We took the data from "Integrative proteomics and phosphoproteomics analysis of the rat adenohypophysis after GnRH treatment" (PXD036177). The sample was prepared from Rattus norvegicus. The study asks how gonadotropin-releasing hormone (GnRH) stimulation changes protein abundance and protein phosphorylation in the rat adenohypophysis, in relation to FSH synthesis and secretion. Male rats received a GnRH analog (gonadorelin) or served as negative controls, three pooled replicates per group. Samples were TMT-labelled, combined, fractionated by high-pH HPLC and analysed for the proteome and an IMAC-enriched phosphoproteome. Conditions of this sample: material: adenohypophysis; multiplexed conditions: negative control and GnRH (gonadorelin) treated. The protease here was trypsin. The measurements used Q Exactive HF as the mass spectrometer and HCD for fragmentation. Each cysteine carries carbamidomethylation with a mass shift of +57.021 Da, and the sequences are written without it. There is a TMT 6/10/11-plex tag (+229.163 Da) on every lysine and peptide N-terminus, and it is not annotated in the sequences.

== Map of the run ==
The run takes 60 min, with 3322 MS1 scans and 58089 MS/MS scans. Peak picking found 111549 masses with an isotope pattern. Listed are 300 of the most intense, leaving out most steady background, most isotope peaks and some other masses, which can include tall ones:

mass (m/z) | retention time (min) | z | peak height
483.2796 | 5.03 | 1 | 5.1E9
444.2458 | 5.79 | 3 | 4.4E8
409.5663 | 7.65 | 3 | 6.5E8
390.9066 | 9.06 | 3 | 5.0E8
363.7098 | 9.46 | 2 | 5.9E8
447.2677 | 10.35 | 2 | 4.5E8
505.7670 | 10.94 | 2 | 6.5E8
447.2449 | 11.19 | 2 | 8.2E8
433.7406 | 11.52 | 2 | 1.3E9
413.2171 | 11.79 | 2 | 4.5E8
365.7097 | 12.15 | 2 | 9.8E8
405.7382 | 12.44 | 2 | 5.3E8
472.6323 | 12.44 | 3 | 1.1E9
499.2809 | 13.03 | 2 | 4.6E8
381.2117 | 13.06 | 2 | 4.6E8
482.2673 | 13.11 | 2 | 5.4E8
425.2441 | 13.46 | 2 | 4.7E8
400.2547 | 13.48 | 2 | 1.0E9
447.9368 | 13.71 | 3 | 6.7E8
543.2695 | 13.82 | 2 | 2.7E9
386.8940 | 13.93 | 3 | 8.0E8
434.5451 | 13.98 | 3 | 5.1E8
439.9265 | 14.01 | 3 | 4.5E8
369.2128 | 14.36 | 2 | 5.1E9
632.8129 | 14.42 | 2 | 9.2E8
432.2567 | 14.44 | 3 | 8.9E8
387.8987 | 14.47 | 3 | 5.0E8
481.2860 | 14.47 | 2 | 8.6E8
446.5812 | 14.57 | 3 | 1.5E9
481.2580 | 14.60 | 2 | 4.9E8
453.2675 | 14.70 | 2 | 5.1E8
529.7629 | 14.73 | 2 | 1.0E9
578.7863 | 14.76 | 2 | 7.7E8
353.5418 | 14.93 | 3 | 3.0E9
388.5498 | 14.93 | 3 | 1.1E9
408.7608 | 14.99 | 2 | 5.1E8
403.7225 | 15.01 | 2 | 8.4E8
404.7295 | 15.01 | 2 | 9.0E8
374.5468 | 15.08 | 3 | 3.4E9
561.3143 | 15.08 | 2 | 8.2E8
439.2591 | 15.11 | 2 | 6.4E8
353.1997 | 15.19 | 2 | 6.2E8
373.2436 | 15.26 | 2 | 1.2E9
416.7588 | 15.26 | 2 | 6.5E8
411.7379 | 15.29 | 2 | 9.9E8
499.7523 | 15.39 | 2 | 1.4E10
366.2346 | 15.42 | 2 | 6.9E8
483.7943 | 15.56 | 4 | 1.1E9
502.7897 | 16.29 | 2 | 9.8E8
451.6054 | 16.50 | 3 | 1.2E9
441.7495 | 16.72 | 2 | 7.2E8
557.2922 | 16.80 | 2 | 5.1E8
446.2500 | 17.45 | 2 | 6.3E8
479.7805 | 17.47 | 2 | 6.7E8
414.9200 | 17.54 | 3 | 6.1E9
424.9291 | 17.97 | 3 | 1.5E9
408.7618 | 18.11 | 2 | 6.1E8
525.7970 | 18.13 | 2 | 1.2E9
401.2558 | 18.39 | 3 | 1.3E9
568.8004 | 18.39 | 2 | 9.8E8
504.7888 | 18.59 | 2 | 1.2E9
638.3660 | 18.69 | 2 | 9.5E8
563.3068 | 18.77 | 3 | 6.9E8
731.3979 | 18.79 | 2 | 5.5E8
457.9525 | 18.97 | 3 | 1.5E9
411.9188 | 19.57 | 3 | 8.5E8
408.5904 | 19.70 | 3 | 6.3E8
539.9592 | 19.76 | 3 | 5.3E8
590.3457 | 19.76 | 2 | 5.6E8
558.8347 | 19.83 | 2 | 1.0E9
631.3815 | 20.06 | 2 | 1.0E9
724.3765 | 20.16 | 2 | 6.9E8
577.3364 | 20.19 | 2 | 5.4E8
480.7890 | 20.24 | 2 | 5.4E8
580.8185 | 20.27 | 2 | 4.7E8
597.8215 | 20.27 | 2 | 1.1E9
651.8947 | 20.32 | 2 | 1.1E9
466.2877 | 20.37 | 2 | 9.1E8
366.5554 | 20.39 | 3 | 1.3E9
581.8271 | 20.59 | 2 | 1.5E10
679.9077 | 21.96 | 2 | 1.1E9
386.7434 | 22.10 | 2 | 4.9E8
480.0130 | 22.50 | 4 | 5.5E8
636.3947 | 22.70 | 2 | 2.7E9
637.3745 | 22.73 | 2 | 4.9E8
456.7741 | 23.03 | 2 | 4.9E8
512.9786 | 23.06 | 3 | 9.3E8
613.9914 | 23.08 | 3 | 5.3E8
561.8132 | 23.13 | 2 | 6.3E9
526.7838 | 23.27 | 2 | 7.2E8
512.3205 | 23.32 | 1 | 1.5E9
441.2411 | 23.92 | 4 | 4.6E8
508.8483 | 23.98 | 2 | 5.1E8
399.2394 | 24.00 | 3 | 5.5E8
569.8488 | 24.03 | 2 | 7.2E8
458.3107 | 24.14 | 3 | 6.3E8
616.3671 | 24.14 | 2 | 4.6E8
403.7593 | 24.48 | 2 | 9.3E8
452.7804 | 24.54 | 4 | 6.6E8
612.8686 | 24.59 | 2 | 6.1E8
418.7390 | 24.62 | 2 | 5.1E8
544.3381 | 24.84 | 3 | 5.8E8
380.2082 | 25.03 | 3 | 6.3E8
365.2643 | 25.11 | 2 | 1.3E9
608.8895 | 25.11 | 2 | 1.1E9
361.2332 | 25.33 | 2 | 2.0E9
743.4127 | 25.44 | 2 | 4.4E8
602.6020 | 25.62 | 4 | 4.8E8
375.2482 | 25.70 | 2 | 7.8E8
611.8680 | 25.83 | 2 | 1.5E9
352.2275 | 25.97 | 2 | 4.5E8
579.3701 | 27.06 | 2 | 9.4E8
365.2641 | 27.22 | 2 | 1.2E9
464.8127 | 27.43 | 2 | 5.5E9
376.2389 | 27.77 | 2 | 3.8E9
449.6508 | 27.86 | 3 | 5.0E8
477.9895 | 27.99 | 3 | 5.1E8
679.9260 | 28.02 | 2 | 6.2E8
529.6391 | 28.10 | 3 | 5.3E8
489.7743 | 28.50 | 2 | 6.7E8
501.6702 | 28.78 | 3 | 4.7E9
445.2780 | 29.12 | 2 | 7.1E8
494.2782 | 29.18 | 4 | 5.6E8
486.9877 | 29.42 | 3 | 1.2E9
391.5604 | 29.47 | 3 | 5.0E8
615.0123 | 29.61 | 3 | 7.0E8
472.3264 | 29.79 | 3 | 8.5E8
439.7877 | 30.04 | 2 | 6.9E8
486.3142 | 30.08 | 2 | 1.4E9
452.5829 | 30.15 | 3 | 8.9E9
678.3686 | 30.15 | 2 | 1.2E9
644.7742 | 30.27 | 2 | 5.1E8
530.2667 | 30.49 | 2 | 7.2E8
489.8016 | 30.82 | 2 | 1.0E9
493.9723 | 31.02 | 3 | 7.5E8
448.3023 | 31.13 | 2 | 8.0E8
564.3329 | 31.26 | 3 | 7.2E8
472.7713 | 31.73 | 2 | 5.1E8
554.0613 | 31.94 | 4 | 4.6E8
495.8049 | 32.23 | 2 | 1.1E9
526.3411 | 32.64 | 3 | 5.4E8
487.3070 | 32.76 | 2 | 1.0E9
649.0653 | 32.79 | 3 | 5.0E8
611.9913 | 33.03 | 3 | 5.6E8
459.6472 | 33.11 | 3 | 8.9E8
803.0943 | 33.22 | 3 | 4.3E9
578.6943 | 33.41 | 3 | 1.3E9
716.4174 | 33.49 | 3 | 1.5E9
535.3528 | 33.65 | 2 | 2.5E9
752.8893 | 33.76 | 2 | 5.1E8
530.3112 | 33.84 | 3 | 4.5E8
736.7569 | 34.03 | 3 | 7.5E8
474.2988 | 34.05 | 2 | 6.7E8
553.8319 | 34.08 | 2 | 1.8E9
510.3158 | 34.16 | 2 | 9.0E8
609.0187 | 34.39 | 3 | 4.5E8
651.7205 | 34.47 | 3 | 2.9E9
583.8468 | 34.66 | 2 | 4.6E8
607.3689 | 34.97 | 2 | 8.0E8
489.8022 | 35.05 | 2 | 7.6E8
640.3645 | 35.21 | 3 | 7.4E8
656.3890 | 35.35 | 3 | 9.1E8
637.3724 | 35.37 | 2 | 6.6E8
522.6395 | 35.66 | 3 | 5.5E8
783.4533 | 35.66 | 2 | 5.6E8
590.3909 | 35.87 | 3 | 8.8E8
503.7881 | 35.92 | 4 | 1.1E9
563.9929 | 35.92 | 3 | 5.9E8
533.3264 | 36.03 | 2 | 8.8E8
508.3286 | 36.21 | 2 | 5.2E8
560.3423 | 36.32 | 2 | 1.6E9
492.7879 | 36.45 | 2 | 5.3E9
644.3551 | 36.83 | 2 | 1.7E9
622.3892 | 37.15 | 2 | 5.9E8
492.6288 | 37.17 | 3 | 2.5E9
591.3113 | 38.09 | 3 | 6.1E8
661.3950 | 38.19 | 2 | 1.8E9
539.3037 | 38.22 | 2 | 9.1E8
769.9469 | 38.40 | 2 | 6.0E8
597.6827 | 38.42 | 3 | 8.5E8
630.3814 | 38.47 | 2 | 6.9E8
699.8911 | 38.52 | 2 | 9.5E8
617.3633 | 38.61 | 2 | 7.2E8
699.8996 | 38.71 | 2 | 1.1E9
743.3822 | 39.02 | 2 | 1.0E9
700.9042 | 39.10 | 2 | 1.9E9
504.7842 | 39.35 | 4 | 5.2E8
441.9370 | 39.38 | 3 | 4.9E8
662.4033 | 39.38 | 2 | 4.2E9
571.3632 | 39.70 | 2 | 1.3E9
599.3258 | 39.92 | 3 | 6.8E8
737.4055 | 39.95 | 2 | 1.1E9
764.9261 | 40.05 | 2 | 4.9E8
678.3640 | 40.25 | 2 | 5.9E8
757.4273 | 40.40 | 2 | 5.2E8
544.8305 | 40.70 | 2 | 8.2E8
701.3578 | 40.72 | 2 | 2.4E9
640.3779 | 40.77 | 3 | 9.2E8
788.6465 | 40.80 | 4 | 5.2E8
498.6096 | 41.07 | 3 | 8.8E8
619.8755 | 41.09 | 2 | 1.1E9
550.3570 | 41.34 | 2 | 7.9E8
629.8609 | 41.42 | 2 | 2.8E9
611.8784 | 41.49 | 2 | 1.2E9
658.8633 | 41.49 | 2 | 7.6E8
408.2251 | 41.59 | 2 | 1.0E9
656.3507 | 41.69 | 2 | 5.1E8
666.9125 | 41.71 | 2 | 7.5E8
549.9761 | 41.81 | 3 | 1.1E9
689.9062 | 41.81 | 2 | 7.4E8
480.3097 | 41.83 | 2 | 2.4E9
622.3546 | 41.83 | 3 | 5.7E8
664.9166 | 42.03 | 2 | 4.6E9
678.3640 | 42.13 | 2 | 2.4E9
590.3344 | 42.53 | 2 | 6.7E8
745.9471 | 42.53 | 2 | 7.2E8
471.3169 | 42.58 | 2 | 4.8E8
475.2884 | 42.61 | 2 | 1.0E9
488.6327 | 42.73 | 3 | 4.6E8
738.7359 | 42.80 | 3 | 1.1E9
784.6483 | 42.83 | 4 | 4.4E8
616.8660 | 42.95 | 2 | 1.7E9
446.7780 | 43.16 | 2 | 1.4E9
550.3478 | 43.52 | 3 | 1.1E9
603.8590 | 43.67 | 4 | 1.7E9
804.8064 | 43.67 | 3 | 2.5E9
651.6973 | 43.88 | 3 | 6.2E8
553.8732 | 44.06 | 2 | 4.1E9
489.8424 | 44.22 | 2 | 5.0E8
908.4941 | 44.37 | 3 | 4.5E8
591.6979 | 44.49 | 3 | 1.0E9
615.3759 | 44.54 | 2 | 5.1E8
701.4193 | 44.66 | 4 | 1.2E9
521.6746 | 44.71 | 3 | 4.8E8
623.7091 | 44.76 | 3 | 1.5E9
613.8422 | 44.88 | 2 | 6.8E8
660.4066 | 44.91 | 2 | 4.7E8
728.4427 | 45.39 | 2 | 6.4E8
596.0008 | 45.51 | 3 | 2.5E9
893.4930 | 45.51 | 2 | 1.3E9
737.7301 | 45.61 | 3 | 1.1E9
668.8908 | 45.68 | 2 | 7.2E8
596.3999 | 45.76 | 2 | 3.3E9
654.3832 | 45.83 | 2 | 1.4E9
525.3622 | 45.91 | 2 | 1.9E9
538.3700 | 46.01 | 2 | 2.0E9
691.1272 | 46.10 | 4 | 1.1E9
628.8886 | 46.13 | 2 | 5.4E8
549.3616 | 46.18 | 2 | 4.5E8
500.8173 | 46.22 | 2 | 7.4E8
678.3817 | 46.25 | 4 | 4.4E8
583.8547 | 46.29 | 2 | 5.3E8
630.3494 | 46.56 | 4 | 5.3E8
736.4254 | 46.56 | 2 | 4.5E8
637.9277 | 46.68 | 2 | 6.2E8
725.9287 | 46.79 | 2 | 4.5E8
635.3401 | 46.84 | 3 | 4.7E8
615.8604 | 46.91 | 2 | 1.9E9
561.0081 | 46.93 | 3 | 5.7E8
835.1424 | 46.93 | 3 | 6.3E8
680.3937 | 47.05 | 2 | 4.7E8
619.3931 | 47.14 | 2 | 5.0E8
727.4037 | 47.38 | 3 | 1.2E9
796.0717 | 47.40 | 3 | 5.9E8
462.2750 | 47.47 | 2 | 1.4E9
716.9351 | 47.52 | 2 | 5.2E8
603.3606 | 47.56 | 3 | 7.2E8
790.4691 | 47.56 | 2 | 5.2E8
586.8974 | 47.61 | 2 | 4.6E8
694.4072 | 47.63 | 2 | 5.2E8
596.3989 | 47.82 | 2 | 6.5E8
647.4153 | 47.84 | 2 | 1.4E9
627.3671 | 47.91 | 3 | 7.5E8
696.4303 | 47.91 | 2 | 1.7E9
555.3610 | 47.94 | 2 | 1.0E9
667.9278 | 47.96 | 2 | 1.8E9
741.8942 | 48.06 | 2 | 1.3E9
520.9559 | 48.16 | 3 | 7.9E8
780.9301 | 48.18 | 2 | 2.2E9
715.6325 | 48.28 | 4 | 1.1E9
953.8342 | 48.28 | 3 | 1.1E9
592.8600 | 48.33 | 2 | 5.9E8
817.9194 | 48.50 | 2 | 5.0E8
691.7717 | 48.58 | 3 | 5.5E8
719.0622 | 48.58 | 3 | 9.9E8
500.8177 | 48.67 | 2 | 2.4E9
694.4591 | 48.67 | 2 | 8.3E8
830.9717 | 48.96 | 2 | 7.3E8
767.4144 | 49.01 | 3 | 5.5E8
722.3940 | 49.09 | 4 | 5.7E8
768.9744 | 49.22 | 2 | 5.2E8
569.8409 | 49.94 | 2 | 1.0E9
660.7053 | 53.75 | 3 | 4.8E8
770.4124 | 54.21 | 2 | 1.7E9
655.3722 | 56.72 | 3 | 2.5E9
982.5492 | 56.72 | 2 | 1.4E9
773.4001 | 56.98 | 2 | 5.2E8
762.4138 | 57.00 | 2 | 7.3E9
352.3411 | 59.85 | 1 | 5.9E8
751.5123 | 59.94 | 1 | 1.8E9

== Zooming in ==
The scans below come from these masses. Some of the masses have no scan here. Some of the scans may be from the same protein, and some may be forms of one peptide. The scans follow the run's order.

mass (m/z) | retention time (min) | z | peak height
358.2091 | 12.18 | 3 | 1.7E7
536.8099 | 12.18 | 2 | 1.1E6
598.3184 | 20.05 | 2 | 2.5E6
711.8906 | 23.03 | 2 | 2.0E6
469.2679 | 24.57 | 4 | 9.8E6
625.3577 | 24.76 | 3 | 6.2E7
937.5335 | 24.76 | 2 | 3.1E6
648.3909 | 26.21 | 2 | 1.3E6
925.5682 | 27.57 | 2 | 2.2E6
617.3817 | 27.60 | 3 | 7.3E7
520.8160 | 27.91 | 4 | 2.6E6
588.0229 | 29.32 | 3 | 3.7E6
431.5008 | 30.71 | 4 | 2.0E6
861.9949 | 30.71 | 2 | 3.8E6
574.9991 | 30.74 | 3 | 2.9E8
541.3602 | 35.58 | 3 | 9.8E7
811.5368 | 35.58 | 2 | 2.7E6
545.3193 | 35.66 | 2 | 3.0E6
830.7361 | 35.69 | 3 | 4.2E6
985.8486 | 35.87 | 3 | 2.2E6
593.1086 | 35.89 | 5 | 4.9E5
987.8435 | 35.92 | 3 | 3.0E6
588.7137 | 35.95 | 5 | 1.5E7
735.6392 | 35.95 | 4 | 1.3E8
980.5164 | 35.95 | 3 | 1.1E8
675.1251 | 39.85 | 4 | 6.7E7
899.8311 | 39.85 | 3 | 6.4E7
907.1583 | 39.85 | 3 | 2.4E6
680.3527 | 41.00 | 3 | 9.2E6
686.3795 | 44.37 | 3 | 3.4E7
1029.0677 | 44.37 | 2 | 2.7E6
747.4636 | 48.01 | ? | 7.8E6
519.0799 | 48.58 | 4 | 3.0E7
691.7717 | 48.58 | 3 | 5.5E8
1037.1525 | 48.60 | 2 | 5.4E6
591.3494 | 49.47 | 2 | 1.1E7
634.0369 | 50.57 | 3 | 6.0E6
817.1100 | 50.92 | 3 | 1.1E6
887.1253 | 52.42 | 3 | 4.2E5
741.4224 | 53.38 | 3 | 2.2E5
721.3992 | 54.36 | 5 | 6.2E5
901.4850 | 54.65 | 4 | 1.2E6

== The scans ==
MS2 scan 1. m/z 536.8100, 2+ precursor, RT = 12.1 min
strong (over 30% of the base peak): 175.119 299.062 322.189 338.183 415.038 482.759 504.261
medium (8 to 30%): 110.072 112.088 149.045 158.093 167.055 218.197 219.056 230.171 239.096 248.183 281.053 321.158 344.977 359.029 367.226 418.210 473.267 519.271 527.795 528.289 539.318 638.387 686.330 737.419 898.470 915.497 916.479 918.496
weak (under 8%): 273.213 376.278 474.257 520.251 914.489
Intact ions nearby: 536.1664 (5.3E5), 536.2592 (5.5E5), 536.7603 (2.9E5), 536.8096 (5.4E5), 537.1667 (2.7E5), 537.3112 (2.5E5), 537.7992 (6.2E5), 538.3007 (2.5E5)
Peaks accounted for: 175.119 y1 | 338.183 y2 | 539.318 b3 | 638.387 b4 | 158.093 y1-NH3 | 321.158 y2-NH3 | 418.210 y3-NH3 | 273.213 a1 | 527.795 precursor-H2O++ | 528.289 precursor-NH3++ | 110.072 immonium H | 112.088 immonium R-NH3 | 230.171 tag ion
Peptide call: ATHVPYR (confidence 0.95)

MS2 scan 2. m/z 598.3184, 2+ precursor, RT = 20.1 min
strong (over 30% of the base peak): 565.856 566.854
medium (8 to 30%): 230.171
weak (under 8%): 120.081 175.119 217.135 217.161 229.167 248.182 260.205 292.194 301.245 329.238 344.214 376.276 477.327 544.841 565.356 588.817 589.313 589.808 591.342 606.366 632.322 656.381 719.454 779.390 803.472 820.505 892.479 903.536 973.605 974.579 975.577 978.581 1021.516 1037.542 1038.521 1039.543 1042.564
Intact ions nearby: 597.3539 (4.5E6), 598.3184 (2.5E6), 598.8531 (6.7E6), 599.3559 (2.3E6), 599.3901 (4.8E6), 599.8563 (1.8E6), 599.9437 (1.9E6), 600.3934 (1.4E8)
Peaks accounted for: 175.119 y1 | 344.214 b1 | 632.322 b4 | 779.390 b5 | 892.479 b6 | 1021.516 b7 | 589.313 precursor-H2O++ | 589.808 precursor-NH3++ | 120.081 immonium F | 230.171 tag ion
Peptide call: NSSNFIER (confidence 0.90)

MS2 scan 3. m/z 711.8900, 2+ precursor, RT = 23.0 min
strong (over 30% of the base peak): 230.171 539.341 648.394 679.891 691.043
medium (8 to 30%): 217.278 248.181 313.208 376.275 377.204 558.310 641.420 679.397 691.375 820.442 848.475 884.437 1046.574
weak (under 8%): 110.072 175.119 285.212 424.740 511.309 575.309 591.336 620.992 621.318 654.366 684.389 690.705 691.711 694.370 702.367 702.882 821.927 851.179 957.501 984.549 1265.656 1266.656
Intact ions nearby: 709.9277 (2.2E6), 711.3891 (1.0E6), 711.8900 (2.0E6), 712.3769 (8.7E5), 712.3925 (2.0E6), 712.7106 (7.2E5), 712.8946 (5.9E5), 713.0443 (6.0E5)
Peaks accounted for: 376.275 y1 | 539.341 y2 | 654.366 y3 | 848.475 y5 | 424.740 y5++ | 1046.574 y7 | 377.204 b1 | 575.309 b3 | 884.437 b6 | 511.309 b3-CH4SO | 820.442 b6-CH4SO | 679.891 precursor-CH4SO++ | 702.882 precursor-H2O++ | 230.171 tag ion
Peptide call: M[Oxidation]PTPPN[Deamidated]YK (confidence 0.99)

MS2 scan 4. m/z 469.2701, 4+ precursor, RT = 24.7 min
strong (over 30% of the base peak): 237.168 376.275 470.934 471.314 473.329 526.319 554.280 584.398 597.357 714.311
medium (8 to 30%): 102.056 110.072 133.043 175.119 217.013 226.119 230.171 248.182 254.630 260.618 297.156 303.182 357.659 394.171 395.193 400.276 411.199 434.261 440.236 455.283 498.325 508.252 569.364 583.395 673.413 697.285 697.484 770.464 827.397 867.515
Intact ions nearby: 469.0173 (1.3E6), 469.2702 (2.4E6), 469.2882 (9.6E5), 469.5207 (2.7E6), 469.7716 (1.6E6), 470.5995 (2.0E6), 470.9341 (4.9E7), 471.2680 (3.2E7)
Peaks accounted for: 376.275 y1 | 473.329 y2 | 237.168 y2++ | 673.413 y4 | 770.464 y5 | 867.515 y6 | 434.261 y6++ | 455.283 b3 | 526.319 b4 | 597.357 b5 | 498.325 a4 | 569.364 a5 | 226.119 internal APG | 297.156 internal AAPG | 395.193 internal PPAE | 411.199 internal PGAAN | 508.252 internal PGAANP | 102.056 immonium E | 230.171 tag ion
Peptide call: GPAAAPGAANPPAEPK (confidence 0.99)

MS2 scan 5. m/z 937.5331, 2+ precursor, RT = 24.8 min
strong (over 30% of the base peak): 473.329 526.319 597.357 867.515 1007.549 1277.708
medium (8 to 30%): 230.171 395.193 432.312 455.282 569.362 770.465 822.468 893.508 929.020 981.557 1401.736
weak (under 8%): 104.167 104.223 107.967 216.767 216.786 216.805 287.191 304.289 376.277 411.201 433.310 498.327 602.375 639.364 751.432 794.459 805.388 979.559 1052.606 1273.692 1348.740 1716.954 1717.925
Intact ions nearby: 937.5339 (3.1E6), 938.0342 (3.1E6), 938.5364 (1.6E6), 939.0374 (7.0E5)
The same neutral mass as scan 4, in a different charge state and at about the same time. The peaks in common include that scan's b3, b4, b5, y1, y2, y5 and y6.
Peaks accounted for: 376.277 y1 | 473.329 y2 | 602.375 y3 | 770.465 y5 | 867.515 y6 | 981.557 y7 | 1052.606 y8 | 1277.708 y11 | 639.364 y11++ | 1348.740 y12 | 287.191 b1 | 455.282 b3 | 526.319 b4 | 597.357 b5 | 751.432 b7 | 822.468 b8 | 893.508 b9 | 1007.549 b10 | 1401.736 b14 | 498.327 a4 | 569.362 a5 | 979.559 a10 | 929.020 precursor-NH3++ | 395.193 internal PPAE | 411.201 internal PGAAN | 230.171 tag ion
Peptide call: GPAAAPGAANPPAEPK (confidence 0.99)

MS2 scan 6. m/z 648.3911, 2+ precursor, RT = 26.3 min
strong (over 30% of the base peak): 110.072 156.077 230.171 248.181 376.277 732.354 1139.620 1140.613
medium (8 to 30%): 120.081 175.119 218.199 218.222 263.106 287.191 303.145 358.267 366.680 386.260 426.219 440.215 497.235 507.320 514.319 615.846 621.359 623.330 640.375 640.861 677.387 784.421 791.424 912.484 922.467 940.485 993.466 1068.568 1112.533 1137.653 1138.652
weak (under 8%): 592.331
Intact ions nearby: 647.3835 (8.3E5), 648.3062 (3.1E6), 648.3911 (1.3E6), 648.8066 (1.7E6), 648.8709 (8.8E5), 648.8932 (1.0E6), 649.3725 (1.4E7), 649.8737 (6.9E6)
Peaks accounted for: no assignments
Peptide call: none found

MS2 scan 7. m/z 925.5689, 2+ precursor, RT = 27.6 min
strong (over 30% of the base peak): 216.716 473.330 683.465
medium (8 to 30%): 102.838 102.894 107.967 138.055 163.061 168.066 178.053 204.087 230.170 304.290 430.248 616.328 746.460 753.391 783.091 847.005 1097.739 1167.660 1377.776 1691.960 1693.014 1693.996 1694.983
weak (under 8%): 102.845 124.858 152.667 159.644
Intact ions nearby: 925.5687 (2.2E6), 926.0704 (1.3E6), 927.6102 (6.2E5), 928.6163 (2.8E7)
Peaks accounted for: 473.330 y2 | 683.465 y4 | 1097.739 y6 | 746.460 y9++ | 430.248 b2 | 616.328 b3 | 753.391 b4 | 1167.660 b6 | 230.170 tag ion
Peptide call: EAWHGKPLPK (confidence 0.99)

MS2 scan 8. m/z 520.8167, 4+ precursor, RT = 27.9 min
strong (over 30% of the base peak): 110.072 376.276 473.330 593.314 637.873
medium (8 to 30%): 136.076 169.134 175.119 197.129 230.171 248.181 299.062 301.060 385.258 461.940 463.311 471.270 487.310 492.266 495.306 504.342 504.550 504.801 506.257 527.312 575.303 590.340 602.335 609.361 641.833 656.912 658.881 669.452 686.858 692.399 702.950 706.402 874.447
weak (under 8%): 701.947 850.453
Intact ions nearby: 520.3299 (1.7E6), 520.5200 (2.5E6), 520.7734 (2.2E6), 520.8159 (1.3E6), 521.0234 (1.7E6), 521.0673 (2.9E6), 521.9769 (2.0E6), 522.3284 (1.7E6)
Peaks accounted for: 376.276 y1 | 473.330 y2 | 669.452 y4 | 495.306 b5++ | 609.361 b7++ | 637.873 b8++ | 706.402 b9++ | 471.270 b9+++ | 169.134 internal PV-CO | 197.129 internal PV | 110.072 immonium H | 230.171 tag ion
Peptide call: KISSDLDGHPVPK (confidence 0.99)

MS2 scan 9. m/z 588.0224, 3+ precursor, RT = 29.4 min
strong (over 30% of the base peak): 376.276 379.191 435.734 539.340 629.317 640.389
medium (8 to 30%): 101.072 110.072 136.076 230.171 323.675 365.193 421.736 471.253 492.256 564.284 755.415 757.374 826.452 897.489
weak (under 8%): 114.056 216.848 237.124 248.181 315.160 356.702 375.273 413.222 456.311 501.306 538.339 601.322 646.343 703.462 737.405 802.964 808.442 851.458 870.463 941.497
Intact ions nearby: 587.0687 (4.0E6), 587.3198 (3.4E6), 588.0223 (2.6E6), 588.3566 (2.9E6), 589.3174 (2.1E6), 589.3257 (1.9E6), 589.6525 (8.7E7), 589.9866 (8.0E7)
Peaks accounted for: no assignments
Peptide call: unassigned

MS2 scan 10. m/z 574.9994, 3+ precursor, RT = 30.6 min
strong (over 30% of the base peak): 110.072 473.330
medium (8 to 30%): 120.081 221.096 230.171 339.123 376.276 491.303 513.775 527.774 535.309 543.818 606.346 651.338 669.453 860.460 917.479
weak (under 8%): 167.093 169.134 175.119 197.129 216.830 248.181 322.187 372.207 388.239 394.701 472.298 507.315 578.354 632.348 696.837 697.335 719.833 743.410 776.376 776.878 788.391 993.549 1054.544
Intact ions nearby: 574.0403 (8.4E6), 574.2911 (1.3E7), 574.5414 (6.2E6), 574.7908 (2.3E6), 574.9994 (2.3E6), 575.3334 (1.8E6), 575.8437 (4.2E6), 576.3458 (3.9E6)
Against scan 8, the neutral mass is about 357.26 Da lighter. Shared peaks include scan 8's y1, y2 and y4. Shifted by that mass, divided by the ion's charge: scan 8's b9++ to 527.774 (b8++ here).
Peaks accounted for: 376.276 y1 | 473.330 y2 | 669.453 y4 | 632.348 b4 | 860.460 b6 | 917.479 b7 | 1054.544 b8 | 527.774 b8++ | 169.134 internal PV-CO | 197.129 internal PV | 110.072 immonium H | 230.171 tag ion
Peptide call: ISSDLDGHPVPK (confidence 0.99)

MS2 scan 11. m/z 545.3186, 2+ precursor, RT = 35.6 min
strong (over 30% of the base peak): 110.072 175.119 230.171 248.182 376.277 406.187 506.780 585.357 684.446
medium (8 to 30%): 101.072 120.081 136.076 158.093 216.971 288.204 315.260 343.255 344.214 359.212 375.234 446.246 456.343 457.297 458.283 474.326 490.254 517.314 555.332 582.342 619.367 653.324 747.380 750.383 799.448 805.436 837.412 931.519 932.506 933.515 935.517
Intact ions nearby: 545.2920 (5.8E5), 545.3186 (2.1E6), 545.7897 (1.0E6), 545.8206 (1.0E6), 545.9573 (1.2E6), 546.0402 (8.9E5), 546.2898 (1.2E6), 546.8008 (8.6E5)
Peaks accounted for: 175.119 y1 | 406.187 y3 | 747.380 y6 | 343.255 b1 | 456.343 b2 | 684.446 b4 | 158.093 y1-NH3 | 315.260 a1 | 230.171 tag ion
Peptide call: LILDCAR (confidence 0.85) / LLLDCAR (confidence 0.05)
These differ only by I and L, which have the same mass.
Likely co-fragmented peptide: NIQVDSPYDISR/3 at m/z 545.96, with 375.234 y3 | 457.297 b2 | 585.357 b3 | 653.324 y5 | 750.383 y6 | 799.448 b5 | 837.412 y7

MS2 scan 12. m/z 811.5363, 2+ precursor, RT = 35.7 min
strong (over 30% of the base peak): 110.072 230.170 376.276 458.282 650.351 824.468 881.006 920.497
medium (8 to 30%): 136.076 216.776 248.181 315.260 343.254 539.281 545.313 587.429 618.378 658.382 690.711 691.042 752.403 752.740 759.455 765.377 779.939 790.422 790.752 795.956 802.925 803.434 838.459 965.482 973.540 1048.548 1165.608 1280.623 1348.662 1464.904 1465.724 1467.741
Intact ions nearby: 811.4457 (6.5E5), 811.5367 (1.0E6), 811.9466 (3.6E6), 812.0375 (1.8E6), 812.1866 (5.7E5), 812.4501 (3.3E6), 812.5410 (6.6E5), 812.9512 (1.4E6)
Peaks accounted for: 376.276 y1 | 587.429 b1 | 136.076 immonium Y | 230.170 tag ion
Peptide call: KAYGLALAK (confidence 0.90)

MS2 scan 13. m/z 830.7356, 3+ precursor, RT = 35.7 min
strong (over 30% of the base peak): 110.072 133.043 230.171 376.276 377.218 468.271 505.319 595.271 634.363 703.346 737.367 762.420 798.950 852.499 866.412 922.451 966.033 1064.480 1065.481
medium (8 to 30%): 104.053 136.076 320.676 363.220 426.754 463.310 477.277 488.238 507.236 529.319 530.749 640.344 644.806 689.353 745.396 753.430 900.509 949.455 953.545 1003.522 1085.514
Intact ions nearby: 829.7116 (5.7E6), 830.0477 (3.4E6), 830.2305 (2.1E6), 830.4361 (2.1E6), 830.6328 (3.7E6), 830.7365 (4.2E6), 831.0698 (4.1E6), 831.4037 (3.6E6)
Peaks accounted for: 376.276 y1 | 505.319 y2 | 634.363 y3 | 762.420 y4 | 922.451 y5 | 1085.514 y6 | 640.344 b3 | 320.676 b3++ | 753.430 b4 | 377.218 b4++ | 852.499 b5 | 426.754 b5++ | 953.545 b6 | 477.277 b6++ | 703.346 b9++ | 745.396 y4-NH3 | 468.271 b6-H2O++ | 110.072 immonium H | 133.043 immonium C(cam) | 136.076 immonium Y | 230.171 tag ion
Peptide call: LHCIVTYCEYCQEEK (confidence 0.99)

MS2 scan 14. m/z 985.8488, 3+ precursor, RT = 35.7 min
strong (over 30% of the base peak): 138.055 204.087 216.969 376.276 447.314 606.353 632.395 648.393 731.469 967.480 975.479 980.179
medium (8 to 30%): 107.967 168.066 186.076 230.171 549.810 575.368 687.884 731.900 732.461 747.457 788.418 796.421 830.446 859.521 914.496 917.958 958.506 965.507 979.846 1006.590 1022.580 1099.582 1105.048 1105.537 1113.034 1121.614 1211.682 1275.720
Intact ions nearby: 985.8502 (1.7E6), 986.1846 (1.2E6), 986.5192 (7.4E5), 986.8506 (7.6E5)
Peaks accounted for: no assignments
Peptide call: unidentified

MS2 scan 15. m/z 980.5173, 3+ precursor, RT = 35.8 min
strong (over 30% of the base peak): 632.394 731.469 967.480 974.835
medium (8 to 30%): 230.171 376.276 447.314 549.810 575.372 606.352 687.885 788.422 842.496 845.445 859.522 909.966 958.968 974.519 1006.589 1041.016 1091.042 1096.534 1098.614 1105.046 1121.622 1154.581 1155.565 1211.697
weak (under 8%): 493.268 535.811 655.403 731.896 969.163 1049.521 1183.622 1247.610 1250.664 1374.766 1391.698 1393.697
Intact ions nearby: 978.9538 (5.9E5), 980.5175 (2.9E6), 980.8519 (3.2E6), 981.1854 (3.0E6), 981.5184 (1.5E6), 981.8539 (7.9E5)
Peaks accounted for: 376.276 y1 | 447.314 y2 | 575.372 y3 | 632.394 y4 | 731.469 y5 | 859.522 y6 | 1006.589 y7 | 1121.622 y8 | 1250.664 y9 | 493.268 b7++ | 1098.614 b8 | 549.810 b8++ | 1211.697 b9 | 606.352 b9++ | 1374.766 b10 | 687.885 b10++ | 788.422 b12++ | 845.445 b13++ | 909.966 b14++ | 967.480 b15++ | 1041.016 b16++ | 1105.046 b17++ | 1154.581 b18++ | 842.496 y6-NH3 | 958.968 b15-NH3++ | 1096.534 b17-NH3++ | 974.519 precursor-H2O+++ | 974.835 precursor-NH3+++ | 230.171 tag ion
Peptide call: TSRPENAIIYSNNEDFQVGQAK (confidence 0.99)

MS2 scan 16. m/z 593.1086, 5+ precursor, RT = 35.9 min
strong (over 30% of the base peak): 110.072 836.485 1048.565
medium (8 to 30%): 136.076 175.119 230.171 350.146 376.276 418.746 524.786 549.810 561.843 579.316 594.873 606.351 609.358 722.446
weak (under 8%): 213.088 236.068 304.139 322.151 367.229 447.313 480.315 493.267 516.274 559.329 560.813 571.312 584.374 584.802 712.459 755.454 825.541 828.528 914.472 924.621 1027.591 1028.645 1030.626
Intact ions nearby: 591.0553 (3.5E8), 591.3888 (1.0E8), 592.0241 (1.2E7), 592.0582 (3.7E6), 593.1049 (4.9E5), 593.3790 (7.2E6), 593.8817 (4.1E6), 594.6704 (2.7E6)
Peaks accounted for: 376.276 y1 | 447.313 y2 | 493.267 b7++ | 549.810 b8++ | 606.351 b9++ | 136.076 immonium Y | 230.171 tag ion
Peptide call: TSRPENAIIYSNNEDFQVGQAK with a sodium ion in place of a proton (+21.982 Da) (unlocalised) (confidence 0.40) / something unlisted (confidence 0.60)

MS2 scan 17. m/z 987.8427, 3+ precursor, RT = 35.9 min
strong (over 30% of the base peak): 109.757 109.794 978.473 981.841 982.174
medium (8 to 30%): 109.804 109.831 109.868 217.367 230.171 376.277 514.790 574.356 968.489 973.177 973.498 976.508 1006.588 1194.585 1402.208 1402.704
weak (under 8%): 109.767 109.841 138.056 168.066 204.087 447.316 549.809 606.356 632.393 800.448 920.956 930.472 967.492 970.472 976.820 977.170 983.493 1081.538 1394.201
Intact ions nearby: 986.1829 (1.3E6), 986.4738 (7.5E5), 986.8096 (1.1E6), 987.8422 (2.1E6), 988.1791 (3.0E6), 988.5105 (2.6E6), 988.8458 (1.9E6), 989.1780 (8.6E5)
Peaks accounted for: 376.277 y1 | 447.316 y2 | 632.393 y4 | 1006.588 y7 | 1081.538 y17++ | 1194.585 y19++ | 574.356 b3 | 800.448 b5 | 549.809 b8++ | 606.356 b9++ | 920.956 b14++ | 978.473 b15++ | 968.489 b7-NH3 | 981.841 precursor-H2O+++ | 982.174 precursor-NH3+++ | 230.171 tag ion
Peptide call: TSRPENAIIYSNNEDFQVGQAK + a sodium ion in place of a proton (+21.982 Da) (site open) (confidence 0.40) / something unlisted (confidence 0.60)

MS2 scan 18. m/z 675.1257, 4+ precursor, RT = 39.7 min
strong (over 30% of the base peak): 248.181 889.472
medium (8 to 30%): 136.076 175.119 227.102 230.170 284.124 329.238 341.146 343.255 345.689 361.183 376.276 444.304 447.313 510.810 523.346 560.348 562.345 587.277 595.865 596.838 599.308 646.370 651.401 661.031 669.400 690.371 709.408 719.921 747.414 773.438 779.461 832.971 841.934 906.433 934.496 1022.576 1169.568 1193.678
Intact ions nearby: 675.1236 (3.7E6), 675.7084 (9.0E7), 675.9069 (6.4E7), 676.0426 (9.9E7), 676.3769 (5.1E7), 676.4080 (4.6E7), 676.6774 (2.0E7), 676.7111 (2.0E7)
Peaks accounted for: 376.276 y1 | 523.346 y2 | 651.401 y3 | 779.461 y4 | 596.838 b6++ | 646.370 b7++ | 230.170 tag ion
Peptide call: EKEEFAVPENSTVQQFK (confidence 0.90)

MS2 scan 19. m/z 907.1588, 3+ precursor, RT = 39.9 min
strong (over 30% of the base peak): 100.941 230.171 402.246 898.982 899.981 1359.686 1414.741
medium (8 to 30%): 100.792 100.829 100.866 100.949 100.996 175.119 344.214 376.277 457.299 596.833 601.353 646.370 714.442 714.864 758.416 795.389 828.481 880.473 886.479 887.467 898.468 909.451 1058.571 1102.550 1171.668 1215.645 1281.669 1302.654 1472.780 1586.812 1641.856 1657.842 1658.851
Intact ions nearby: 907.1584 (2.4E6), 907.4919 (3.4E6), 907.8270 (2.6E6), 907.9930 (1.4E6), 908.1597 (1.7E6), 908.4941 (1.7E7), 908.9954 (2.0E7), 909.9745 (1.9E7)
Peaks accounted for: 376.277 y1 | 714.864 y10++ | 596.833 b6++ | 646.370 b7++ | 828.481 b3-NH3 | 230.171 tag ion
Peptide call: EKEEFAVPENSTVQQFK + a sodium ion in place of a proton (+21.982 Da) (site open) (confidence 0.40) / ITGRCSEGSDVKTGWIIPER (confidence 0.05) / something unlisted (confidence 0.55)
More than one peptide fits the precursor and some of the fragments.

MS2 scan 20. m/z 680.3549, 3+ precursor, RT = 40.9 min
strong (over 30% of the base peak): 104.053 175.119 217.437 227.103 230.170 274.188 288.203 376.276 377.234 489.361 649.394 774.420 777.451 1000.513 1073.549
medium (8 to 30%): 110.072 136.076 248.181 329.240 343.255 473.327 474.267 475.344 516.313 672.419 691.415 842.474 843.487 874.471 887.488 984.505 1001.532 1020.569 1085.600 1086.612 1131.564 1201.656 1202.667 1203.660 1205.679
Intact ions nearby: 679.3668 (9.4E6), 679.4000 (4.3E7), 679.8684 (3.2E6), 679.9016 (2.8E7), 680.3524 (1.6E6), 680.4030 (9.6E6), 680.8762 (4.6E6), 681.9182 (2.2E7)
Peaks accounted for: 376.276 y1 | 489.361 y2 | 649.394 y3 | 777.451 y4 | 774.420 b5 | 1000.513 b7 | 1131.564 b8 | 104.053 immonium M | 230.170 tag ion
Peptide call: TVNTEPEMMQCLK (confidence 0.98)

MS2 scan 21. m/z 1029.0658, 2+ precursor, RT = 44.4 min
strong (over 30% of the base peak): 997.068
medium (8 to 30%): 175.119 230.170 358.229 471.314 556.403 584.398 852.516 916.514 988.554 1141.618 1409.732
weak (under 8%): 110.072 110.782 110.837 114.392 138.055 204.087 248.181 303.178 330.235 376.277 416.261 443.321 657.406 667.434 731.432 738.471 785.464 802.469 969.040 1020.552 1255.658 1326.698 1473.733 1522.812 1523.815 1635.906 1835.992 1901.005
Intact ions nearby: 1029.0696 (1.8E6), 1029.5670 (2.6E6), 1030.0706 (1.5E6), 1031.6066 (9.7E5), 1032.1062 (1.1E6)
Peaks accounted for: 175.119 y1 | 303.178 y2 | 416.261 y3 | 657.406 y5 | 785.464 y6 | 1255.658 y10 | 1326.698 y11 | 1473.733 y12 | 358.229 b1 | 471.314 b2 | 584.398 b3 | 731.432 b4 | 802.469 b5 | 916.514 b6 | 1141.618 b8 | 1409.732 y12-CH4SO | 1522.812 y13-CH4SO | 1635.906 y14-CH4SO | 667.434 b4-CH4SO | 738.471 b5-CH4SO | 852.516 b6-CH4SO | 330.235 a1 | 443.321 a2 | 556.403 a3 | 997.068 precursor-CH4SO++ | 1020.552 precursor-NH3++ | 230.170 tag ion | 1523.815 y13-CH4SO iso1
Peptide call: QLIM[Oxidation]ANPQMQQLIQR (confidence 0.99)

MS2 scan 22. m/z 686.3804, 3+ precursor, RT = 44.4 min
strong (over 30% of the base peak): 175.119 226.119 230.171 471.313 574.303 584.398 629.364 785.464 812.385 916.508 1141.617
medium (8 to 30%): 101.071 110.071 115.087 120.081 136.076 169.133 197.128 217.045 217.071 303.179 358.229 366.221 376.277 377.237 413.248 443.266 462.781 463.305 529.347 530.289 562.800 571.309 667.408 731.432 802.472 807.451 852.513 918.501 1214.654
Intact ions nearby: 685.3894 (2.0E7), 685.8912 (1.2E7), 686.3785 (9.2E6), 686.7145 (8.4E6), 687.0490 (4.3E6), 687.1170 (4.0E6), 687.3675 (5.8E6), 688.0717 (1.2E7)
Same neutral mass as scan 21, in a different charge state and at about the same time. Shared peaks include that scan's b3, b4, b5, b6, b8, y1, y2 and y6.
Peaks accounted for: 175.119 y1 | 303.179 y2 | 529.347 y4 | 785.464 y6 | 571.309 y9++ | 358.229 b1 | 471.313 b2 | 584.398 b3 | 731.432 b4 | 802.472 b5 | 916.508 b6 | 1141.617 b8 | 562.800 y9-NH3++ | 852.513 b6-CH4SO | 226.119 internal PQ | 101.071 immonium Q | 230.171 tag ion
Peptide call: QLIM[Oxidation]ANPQMQQLIQR (confidence 0.99)

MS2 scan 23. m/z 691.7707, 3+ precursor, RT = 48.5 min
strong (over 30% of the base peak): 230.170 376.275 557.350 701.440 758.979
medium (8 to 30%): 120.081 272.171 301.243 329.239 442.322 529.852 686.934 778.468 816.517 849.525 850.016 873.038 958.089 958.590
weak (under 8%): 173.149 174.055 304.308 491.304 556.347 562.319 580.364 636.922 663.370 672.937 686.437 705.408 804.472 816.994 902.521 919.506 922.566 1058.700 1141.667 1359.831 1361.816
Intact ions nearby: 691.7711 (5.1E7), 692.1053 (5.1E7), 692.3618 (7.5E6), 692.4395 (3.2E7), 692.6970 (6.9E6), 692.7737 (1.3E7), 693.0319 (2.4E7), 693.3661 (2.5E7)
Peaks accounted for: 376.275 y1 | 491.304 y2 | 701.440 y4 | 1058.700 y5 | 529.852 y5++ | 636.922 y7++ | 758.979 y9++ | 873.038 y11++ | 329.239 b1 | 442.322 b2 | 557.350 b3 | 902.521 b6 | 686.934 b8++ | 849.525 b11++ | 301.243 a1 | 816.517 internal PFTIK | 120.081 immonium F | 230.170 tag ion
Peptide call: VLDPFTIKPLDK (confidence 0.99)

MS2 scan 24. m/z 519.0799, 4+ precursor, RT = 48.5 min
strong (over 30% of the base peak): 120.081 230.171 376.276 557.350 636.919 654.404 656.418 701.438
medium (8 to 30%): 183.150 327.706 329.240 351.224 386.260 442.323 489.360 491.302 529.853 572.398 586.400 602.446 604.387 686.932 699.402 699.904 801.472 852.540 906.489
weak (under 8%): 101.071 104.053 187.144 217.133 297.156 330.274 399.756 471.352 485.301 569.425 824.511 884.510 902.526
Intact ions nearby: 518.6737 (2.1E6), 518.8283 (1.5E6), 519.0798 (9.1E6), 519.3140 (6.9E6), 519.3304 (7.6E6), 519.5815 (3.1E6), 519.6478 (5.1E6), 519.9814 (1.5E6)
The same neutral mass as scan 23, at another charge and at about the same time. Recurring here: scan 23's b3, b6, b8++, y1, y2, y4, y5++ and y7++.
Peaks accounted for: 376.276 y1 | 491.302 y2 | 604.387 y3 | 701.438 y4 | 351.224 y4++ | 529.853 y5++ | 586.400 y6++ | 636.919 y7++ | 329.240 b1 | 442.323 b2 | 557.350 b3 | 654.404 b4 | 801.472 b5 | 902.526 b6 | 686.932 b8++ | 884.510 b6-H2O | 471.352 internal IK | 572.398 internal TIK | 120.081 immonium F | 230.171 tag ion
Peptide call: VLDPFTIKPLDK (confidence 0.99)

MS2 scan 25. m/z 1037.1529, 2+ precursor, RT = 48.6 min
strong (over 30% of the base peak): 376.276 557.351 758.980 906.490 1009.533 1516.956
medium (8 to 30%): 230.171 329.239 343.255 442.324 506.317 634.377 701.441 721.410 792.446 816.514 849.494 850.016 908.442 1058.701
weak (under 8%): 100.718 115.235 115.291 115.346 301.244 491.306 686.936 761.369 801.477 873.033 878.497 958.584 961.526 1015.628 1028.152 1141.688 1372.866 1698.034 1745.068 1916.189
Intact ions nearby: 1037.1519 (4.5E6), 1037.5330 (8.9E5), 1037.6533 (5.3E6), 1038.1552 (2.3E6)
Same neutral mass as scan 24, at another charge and at about the same time. The peaks in common include that scan's b1, b2, b3, b5, b8++, y1, y2 and y4.
Peaks accounted for: 376.276 y1 | 491.306 y2 | 701.441 y4 | 1058.701 y5 | 1516.956 y9 | 758.980 y9++ | 1745.068 y11 | 873.033 y11++ | 329.239 b1 | 442.324 b2 | 557.351 b3 | 801.477 b5 | 1372.866 b8 | 686.936 b8++ | 1698.034 b11 | 301.244 a1 | 1028.152 precursor-H2O++ | 230.171 tag ion
Peptide call: VLDPFTIKPLDK (confidence 0.99)

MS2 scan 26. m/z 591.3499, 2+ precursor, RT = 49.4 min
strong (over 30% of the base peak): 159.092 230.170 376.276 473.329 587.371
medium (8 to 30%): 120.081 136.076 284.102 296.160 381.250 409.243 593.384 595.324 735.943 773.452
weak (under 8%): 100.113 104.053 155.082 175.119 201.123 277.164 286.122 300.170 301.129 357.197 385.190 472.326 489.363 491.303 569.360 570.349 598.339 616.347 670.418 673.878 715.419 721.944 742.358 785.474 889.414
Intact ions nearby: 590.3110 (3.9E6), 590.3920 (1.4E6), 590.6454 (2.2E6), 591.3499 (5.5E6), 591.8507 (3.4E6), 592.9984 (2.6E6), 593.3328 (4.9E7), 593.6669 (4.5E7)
Peaks accounted for: no assignments
Peptide call: unassigned

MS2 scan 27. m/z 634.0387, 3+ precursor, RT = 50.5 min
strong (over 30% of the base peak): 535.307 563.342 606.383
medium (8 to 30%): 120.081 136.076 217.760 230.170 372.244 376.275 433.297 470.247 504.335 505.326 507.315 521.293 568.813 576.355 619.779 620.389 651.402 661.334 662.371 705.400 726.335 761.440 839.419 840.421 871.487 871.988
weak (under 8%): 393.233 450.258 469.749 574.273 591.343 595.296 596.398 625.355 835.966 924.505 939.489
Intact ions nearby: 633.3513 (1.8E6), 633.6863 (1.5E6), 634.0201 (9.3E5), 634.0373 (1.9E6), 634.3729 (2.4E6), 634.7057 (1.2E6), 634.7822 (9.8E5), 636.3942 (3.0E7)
Peaks accounted for: no assignments
Peptide call: unidentified

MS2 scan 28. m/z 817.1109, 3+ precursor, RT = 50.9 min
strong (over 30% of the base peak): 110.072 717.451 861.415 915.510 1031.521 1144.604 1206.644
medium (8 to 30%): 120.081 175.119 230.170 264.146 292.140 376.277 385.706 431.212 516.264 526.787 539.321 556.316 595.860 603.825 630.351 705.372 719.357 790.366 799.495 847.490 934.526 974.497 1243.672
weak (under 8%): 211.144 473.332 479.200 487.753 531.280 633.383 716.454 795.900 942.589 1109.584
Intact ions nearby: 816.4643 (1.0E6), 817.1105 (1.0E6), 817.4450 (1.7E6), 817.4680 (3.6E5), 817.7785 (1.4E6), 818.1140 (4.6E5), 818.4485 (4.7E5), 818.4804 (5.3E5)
Peaks accounted for: 175.119 y1 | 479.200 y4 | 705.372 y6 | 915.510 y8 | 526.787 y9++ | 1109.584 y10 | 1206.644 y11 | 603.825 y11++ | 531.280 b2 | 630.351 b3 | 861.415 b5 | 974.497 b6 | 1031.521 b7 | 1144.604 b8 | 1243.672 b9 | 211.144 internal PI | 292.140 internal PGH | 110.072 immonium H | 230.170 tag ion
Peptide call: DWVCALGLVPGHPILLSGCR (confidence 0.99)

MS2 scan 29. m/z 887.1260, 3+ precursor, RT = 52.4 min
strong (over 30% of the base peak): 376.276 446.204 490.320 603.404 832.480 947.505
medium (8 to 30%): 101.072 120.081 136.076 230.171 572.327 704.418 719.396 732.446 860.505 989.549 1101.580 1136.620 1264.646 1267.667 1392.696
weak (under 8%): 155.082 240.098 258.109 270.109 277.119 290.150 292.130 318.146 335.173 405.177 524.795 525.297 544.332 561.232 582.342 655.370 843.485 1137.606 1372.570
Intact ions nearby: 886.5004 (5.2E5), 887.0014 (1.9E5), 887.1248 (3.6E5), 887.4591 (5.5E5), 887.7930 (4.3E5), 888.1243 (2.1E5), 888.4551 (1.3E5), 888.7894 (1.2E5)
Peaks accounted for: 376.276 y1 | 490.320 y2 | 603.404 y3 | 732.446 y4 | 860.505 y5 | 989.549 y6 | 1136.620 y7 | 1267.667 y8 | 572.327 b3 | 719.396 b4 | 832.480 b5 | 947.505 b6 | 1101.580 b8 | 1264.646 b9 | 1392.696 b10 | 843.485 y5-NH3 | 544.332 a3 | 155.082 internal PG | 240.098 internal EQ-H2O | 258.109 internal EQ | 270.109 internal DPG | 277.119 internal FE | 292.130 internal YQ | 318.146 internal PGY | 405.177 internal FEQ | 446.204 internal PGYQ | 101.072 immonium Q | 120.081 immonium F | 136.076 immonium Y | 230.171 tag ion
Peptide call: DNIFIDPGYQMFEQELNK (confidence 0.99)

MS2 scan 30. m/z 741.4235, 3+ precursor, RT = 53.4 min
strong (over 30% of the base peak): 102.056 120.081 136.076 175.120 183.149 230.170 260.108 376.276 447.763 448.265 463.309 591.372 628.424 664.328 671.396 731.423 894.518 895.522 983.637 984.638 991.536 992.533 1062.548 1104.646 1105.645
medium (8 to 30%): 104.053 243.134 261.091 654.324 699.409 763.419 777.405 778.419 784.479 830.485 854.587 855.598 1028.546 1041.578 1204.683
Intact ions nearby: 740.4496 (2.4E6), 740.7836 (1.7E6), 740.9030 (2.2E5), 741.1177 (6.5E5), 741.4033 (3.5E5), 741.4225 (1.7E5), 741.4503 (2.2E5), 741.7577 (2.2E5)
Peaks accounted for: 376.276 y1 | 463.309 y2 | 591.372 y3 | 671.396 b4 | 784.479 b5 | 1041.578 b7 | 894.518 b6-H2O | 102.056 immonium E | 136.076 immonium Y | 230.170 tag ion
Peptide call: AEQIIQEIYSQVQSK (confidence 0.70) / something unlisted (confidence 0.30)

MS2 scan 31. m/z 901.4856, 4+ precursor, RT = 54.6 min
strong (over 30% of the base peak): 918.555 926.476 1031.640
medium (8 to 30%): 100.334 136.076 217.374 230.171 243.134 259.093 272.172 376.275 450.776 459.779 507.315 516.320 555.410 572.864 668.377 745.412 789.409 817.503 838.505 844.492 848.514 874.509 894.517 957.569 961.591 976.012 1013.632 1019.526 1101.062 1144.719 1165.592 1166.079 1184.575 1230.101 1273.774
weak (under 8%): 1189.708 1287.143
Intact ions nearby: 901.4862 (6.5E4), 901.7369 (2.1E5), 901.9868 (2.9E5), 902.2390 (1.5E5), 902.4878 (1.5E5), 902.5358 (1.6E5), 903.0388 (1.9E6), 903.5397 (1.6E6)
Peaks accounted for: 272.172 y2 | 668.377 y6 | 926.476 y8 | 976.012 y15++ | 1019.526 y16++ | 1101.062 y17++ | 1165.592 y18++ | 1230.101 y19++ | 555.410 b3 | 817.503 b5 | 918.555 b6 | 1031.640 b7 | 1144.719 b8 | 1273.774 b9 | 1013.632 b7-H2O | 243.134 internal LE | 259.093 internal EE | 136.076 immonium Y | 230.171 tag ion
Peptide call: IVLFDTLLEEYSVPNKDNQEEPGLEPR (confidence 0.90)

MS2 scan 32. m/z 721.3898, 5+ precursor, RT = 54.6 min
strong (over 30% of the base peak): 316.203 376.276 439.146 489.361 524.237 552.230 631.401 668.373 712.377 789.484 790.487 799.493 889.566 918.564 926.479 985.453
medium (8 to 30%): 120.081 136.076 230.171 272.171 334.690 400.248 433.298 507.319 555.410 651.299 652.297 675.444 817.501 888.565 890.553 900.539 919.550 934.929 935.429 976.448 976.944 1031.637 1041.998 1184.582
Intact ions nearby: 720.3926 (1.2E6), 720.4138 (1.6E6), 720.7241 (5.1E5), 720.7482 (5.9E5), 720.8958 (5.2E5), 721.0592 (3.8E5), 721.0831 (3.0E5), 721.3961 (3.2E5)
Same neutral mass as scan 31, at another charge and at about the same time. Shared peaks include scan 31's b3, b5, b6, b7, y2 and y6.
Peaks accounted for: 272.171 y2 | 668.373 y6 | 334.690 y6++ | 926.479 y14++ | 555.410 b3 | 817.501 b5 | 918.564 b6 | 1031.637 b7 | 799.493 b5-H2O | 900.539 b6-H2O | 890.553 a6 | 120.081 immonium F | 136.076 immonium Y | 230.171 tag ion
Peptide call: IVLFDTLLEEYSVPNKDNQEEPGLEPR (confidence 0.90)

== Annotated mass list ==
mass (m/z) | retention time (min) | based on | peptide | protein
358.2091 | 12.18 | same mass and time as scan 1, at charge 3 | ATHVPYR | Kif21a
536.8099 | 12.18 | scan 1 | ATHVPYR | Kif21a
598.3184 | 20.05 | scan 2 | NSSNFIER | Zmym2
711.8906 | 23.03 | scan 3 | M[Oxidation]PTPPN[Deamidated]YK | Tkt
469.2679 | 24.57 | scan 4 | GPAAAPGAANPPAEPK | Ubqln2
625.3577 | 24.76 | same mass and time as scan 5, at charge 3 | GPAAAPGAANPPAEPK | Ubqln2
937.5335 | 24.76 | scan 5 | GPAAAPGAANPPAEPK | Ubqln2
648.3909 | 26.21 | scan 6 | unknown | -
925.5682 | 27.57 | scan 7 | EAWHGKPLPK | Tkt
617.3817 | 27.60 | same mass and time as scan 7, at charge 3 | EAWHGKPLPK | Tkt
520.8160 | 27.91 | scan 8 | KISSDLDGHPVPK | Tkt
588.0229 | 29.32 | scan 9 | unknown | -
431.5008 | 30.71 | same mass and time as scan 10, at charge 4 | ISSDLDGHPVPK | Tkt
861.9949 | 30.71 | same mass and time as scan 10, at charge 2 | ISSDLDGHPVPK | Tkt
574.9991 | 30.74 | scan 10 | ISSDLDGHPVPK | Tkt
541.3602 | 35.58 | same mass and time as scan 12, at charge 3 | KAYGLALAK | Tkt
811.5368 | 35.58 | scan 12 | KAYGLALAK | Tkt
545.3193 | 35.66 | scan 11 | LILDCAR | Tkt
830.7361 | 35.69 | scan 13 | LHCIVTYCEYCQEEK | Zmym2
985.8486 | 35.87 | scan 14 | unknown | -
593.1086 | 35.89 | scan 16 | TSRPENAIIYSNNEDFQVGQAK and a sodium ion in place of a proton (+21.982 Da), position not fixed by the fragments (only a guess) | Tkt, if the peptide is right
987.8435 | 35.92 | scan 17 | TSRPENAIIYSNNEDFQVGQAK with a sodium ion in place of a proton (+21.982 Da) (unlocalised) (only a guess) | Tkt, if the peptide is right
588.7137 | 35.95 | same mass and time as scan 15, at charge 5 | TSRPENAIIYSNNEDFQVGQAK | Tkt
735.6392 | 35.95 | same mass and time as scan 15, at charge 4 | TSRPENAIIYSNNEDFQVGQAK | Tkt
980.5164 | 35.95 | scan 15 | TSRPENAIIYSNNEDFQVGQAK | Tkt
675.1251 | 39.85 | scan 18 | EKEEFAVPENSTVQQFK | Ubqln2
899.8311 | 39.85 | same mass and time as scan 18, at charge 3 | EKEEFAVPENSTVQQFK | Ubqln2
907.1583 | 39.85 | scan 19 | EKEEFAVPENSTVQQFK with a sodium ion in place of a proton (+21.982 Da) (unlocalised) (only a guess) | Ubqln2, if the peptide is right
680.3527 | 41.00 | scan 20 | TVNTEPEMMQCLK | Kif21a
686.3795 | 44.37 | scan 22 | QLIM[Oxidation]ANPQMQQLIQR | Ubqln2
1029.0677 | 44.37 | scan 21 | QLIM[Oxidation]ANPQMQQLIQR | Ubqln2
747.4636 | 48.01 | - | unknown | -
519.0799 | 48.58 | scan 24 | VLDPFTIKPLDK | Tkt
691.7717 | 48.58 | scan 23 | VLDPFTIKPLDK | Tkt
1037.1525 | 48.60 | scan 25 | VLDPFTIKPLDK | Tkt
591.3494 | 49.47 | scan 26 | unknown | -
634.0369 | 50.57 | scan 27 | unknown | -
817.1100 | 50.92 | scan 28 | DWVCALGLVPGHPILLSGCR | Kif21a
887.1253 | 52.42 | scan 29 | DNIFIDPGYQMFEQELNK | Zmym2
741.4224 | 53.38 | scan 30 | AEQIIQEIYSQVQSK (uncertain) | Tkt, if the peptide is right
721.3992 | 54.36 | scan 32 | IVLFDTLLEEYSVPNKDNQEEPGLEPR | Zmpste24
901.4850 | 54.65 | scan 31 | IVLFDTLLEEYSVPNKDNQEEPGLEPR | Zmpste24

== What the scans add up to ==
- Scans 1, 20 and 28: 3 peptides of Kinesin-like protein KIF21A (Kif21a, D3ZCG2). These scans cover residues 194-206, 318-324 and 1583-1602 of its 1672 residues.
- Scans 2, 13 and 29: 3 peptides of Zinc finger MYM-type containing 2 (Zmym2, A0ABK0L8Q0). These scans cover residues 180-187, 719-733 and 1205-1222 of its 1422 residues.
- Scans 3, 7, 8, 10, 11, 12, 15, 23, 24 and 25: 8 peptides of Transketolase (Tkt, P50137). These scans cover residues 102-114, 255-264, 303-310, 319-327, 472-493, 531-542 and 544-550 of its 623 residues. Scans 16, 17 and 30 may belong here too.
- Scans 4, 5, 18, 21 and 22: 3 peptides of Ubiquilin 2 (Ubqln2, D4AA63). These scans cover residues 16-31, 42-58 and 215-229 of its 638 residues. Scan 19 may belong here too.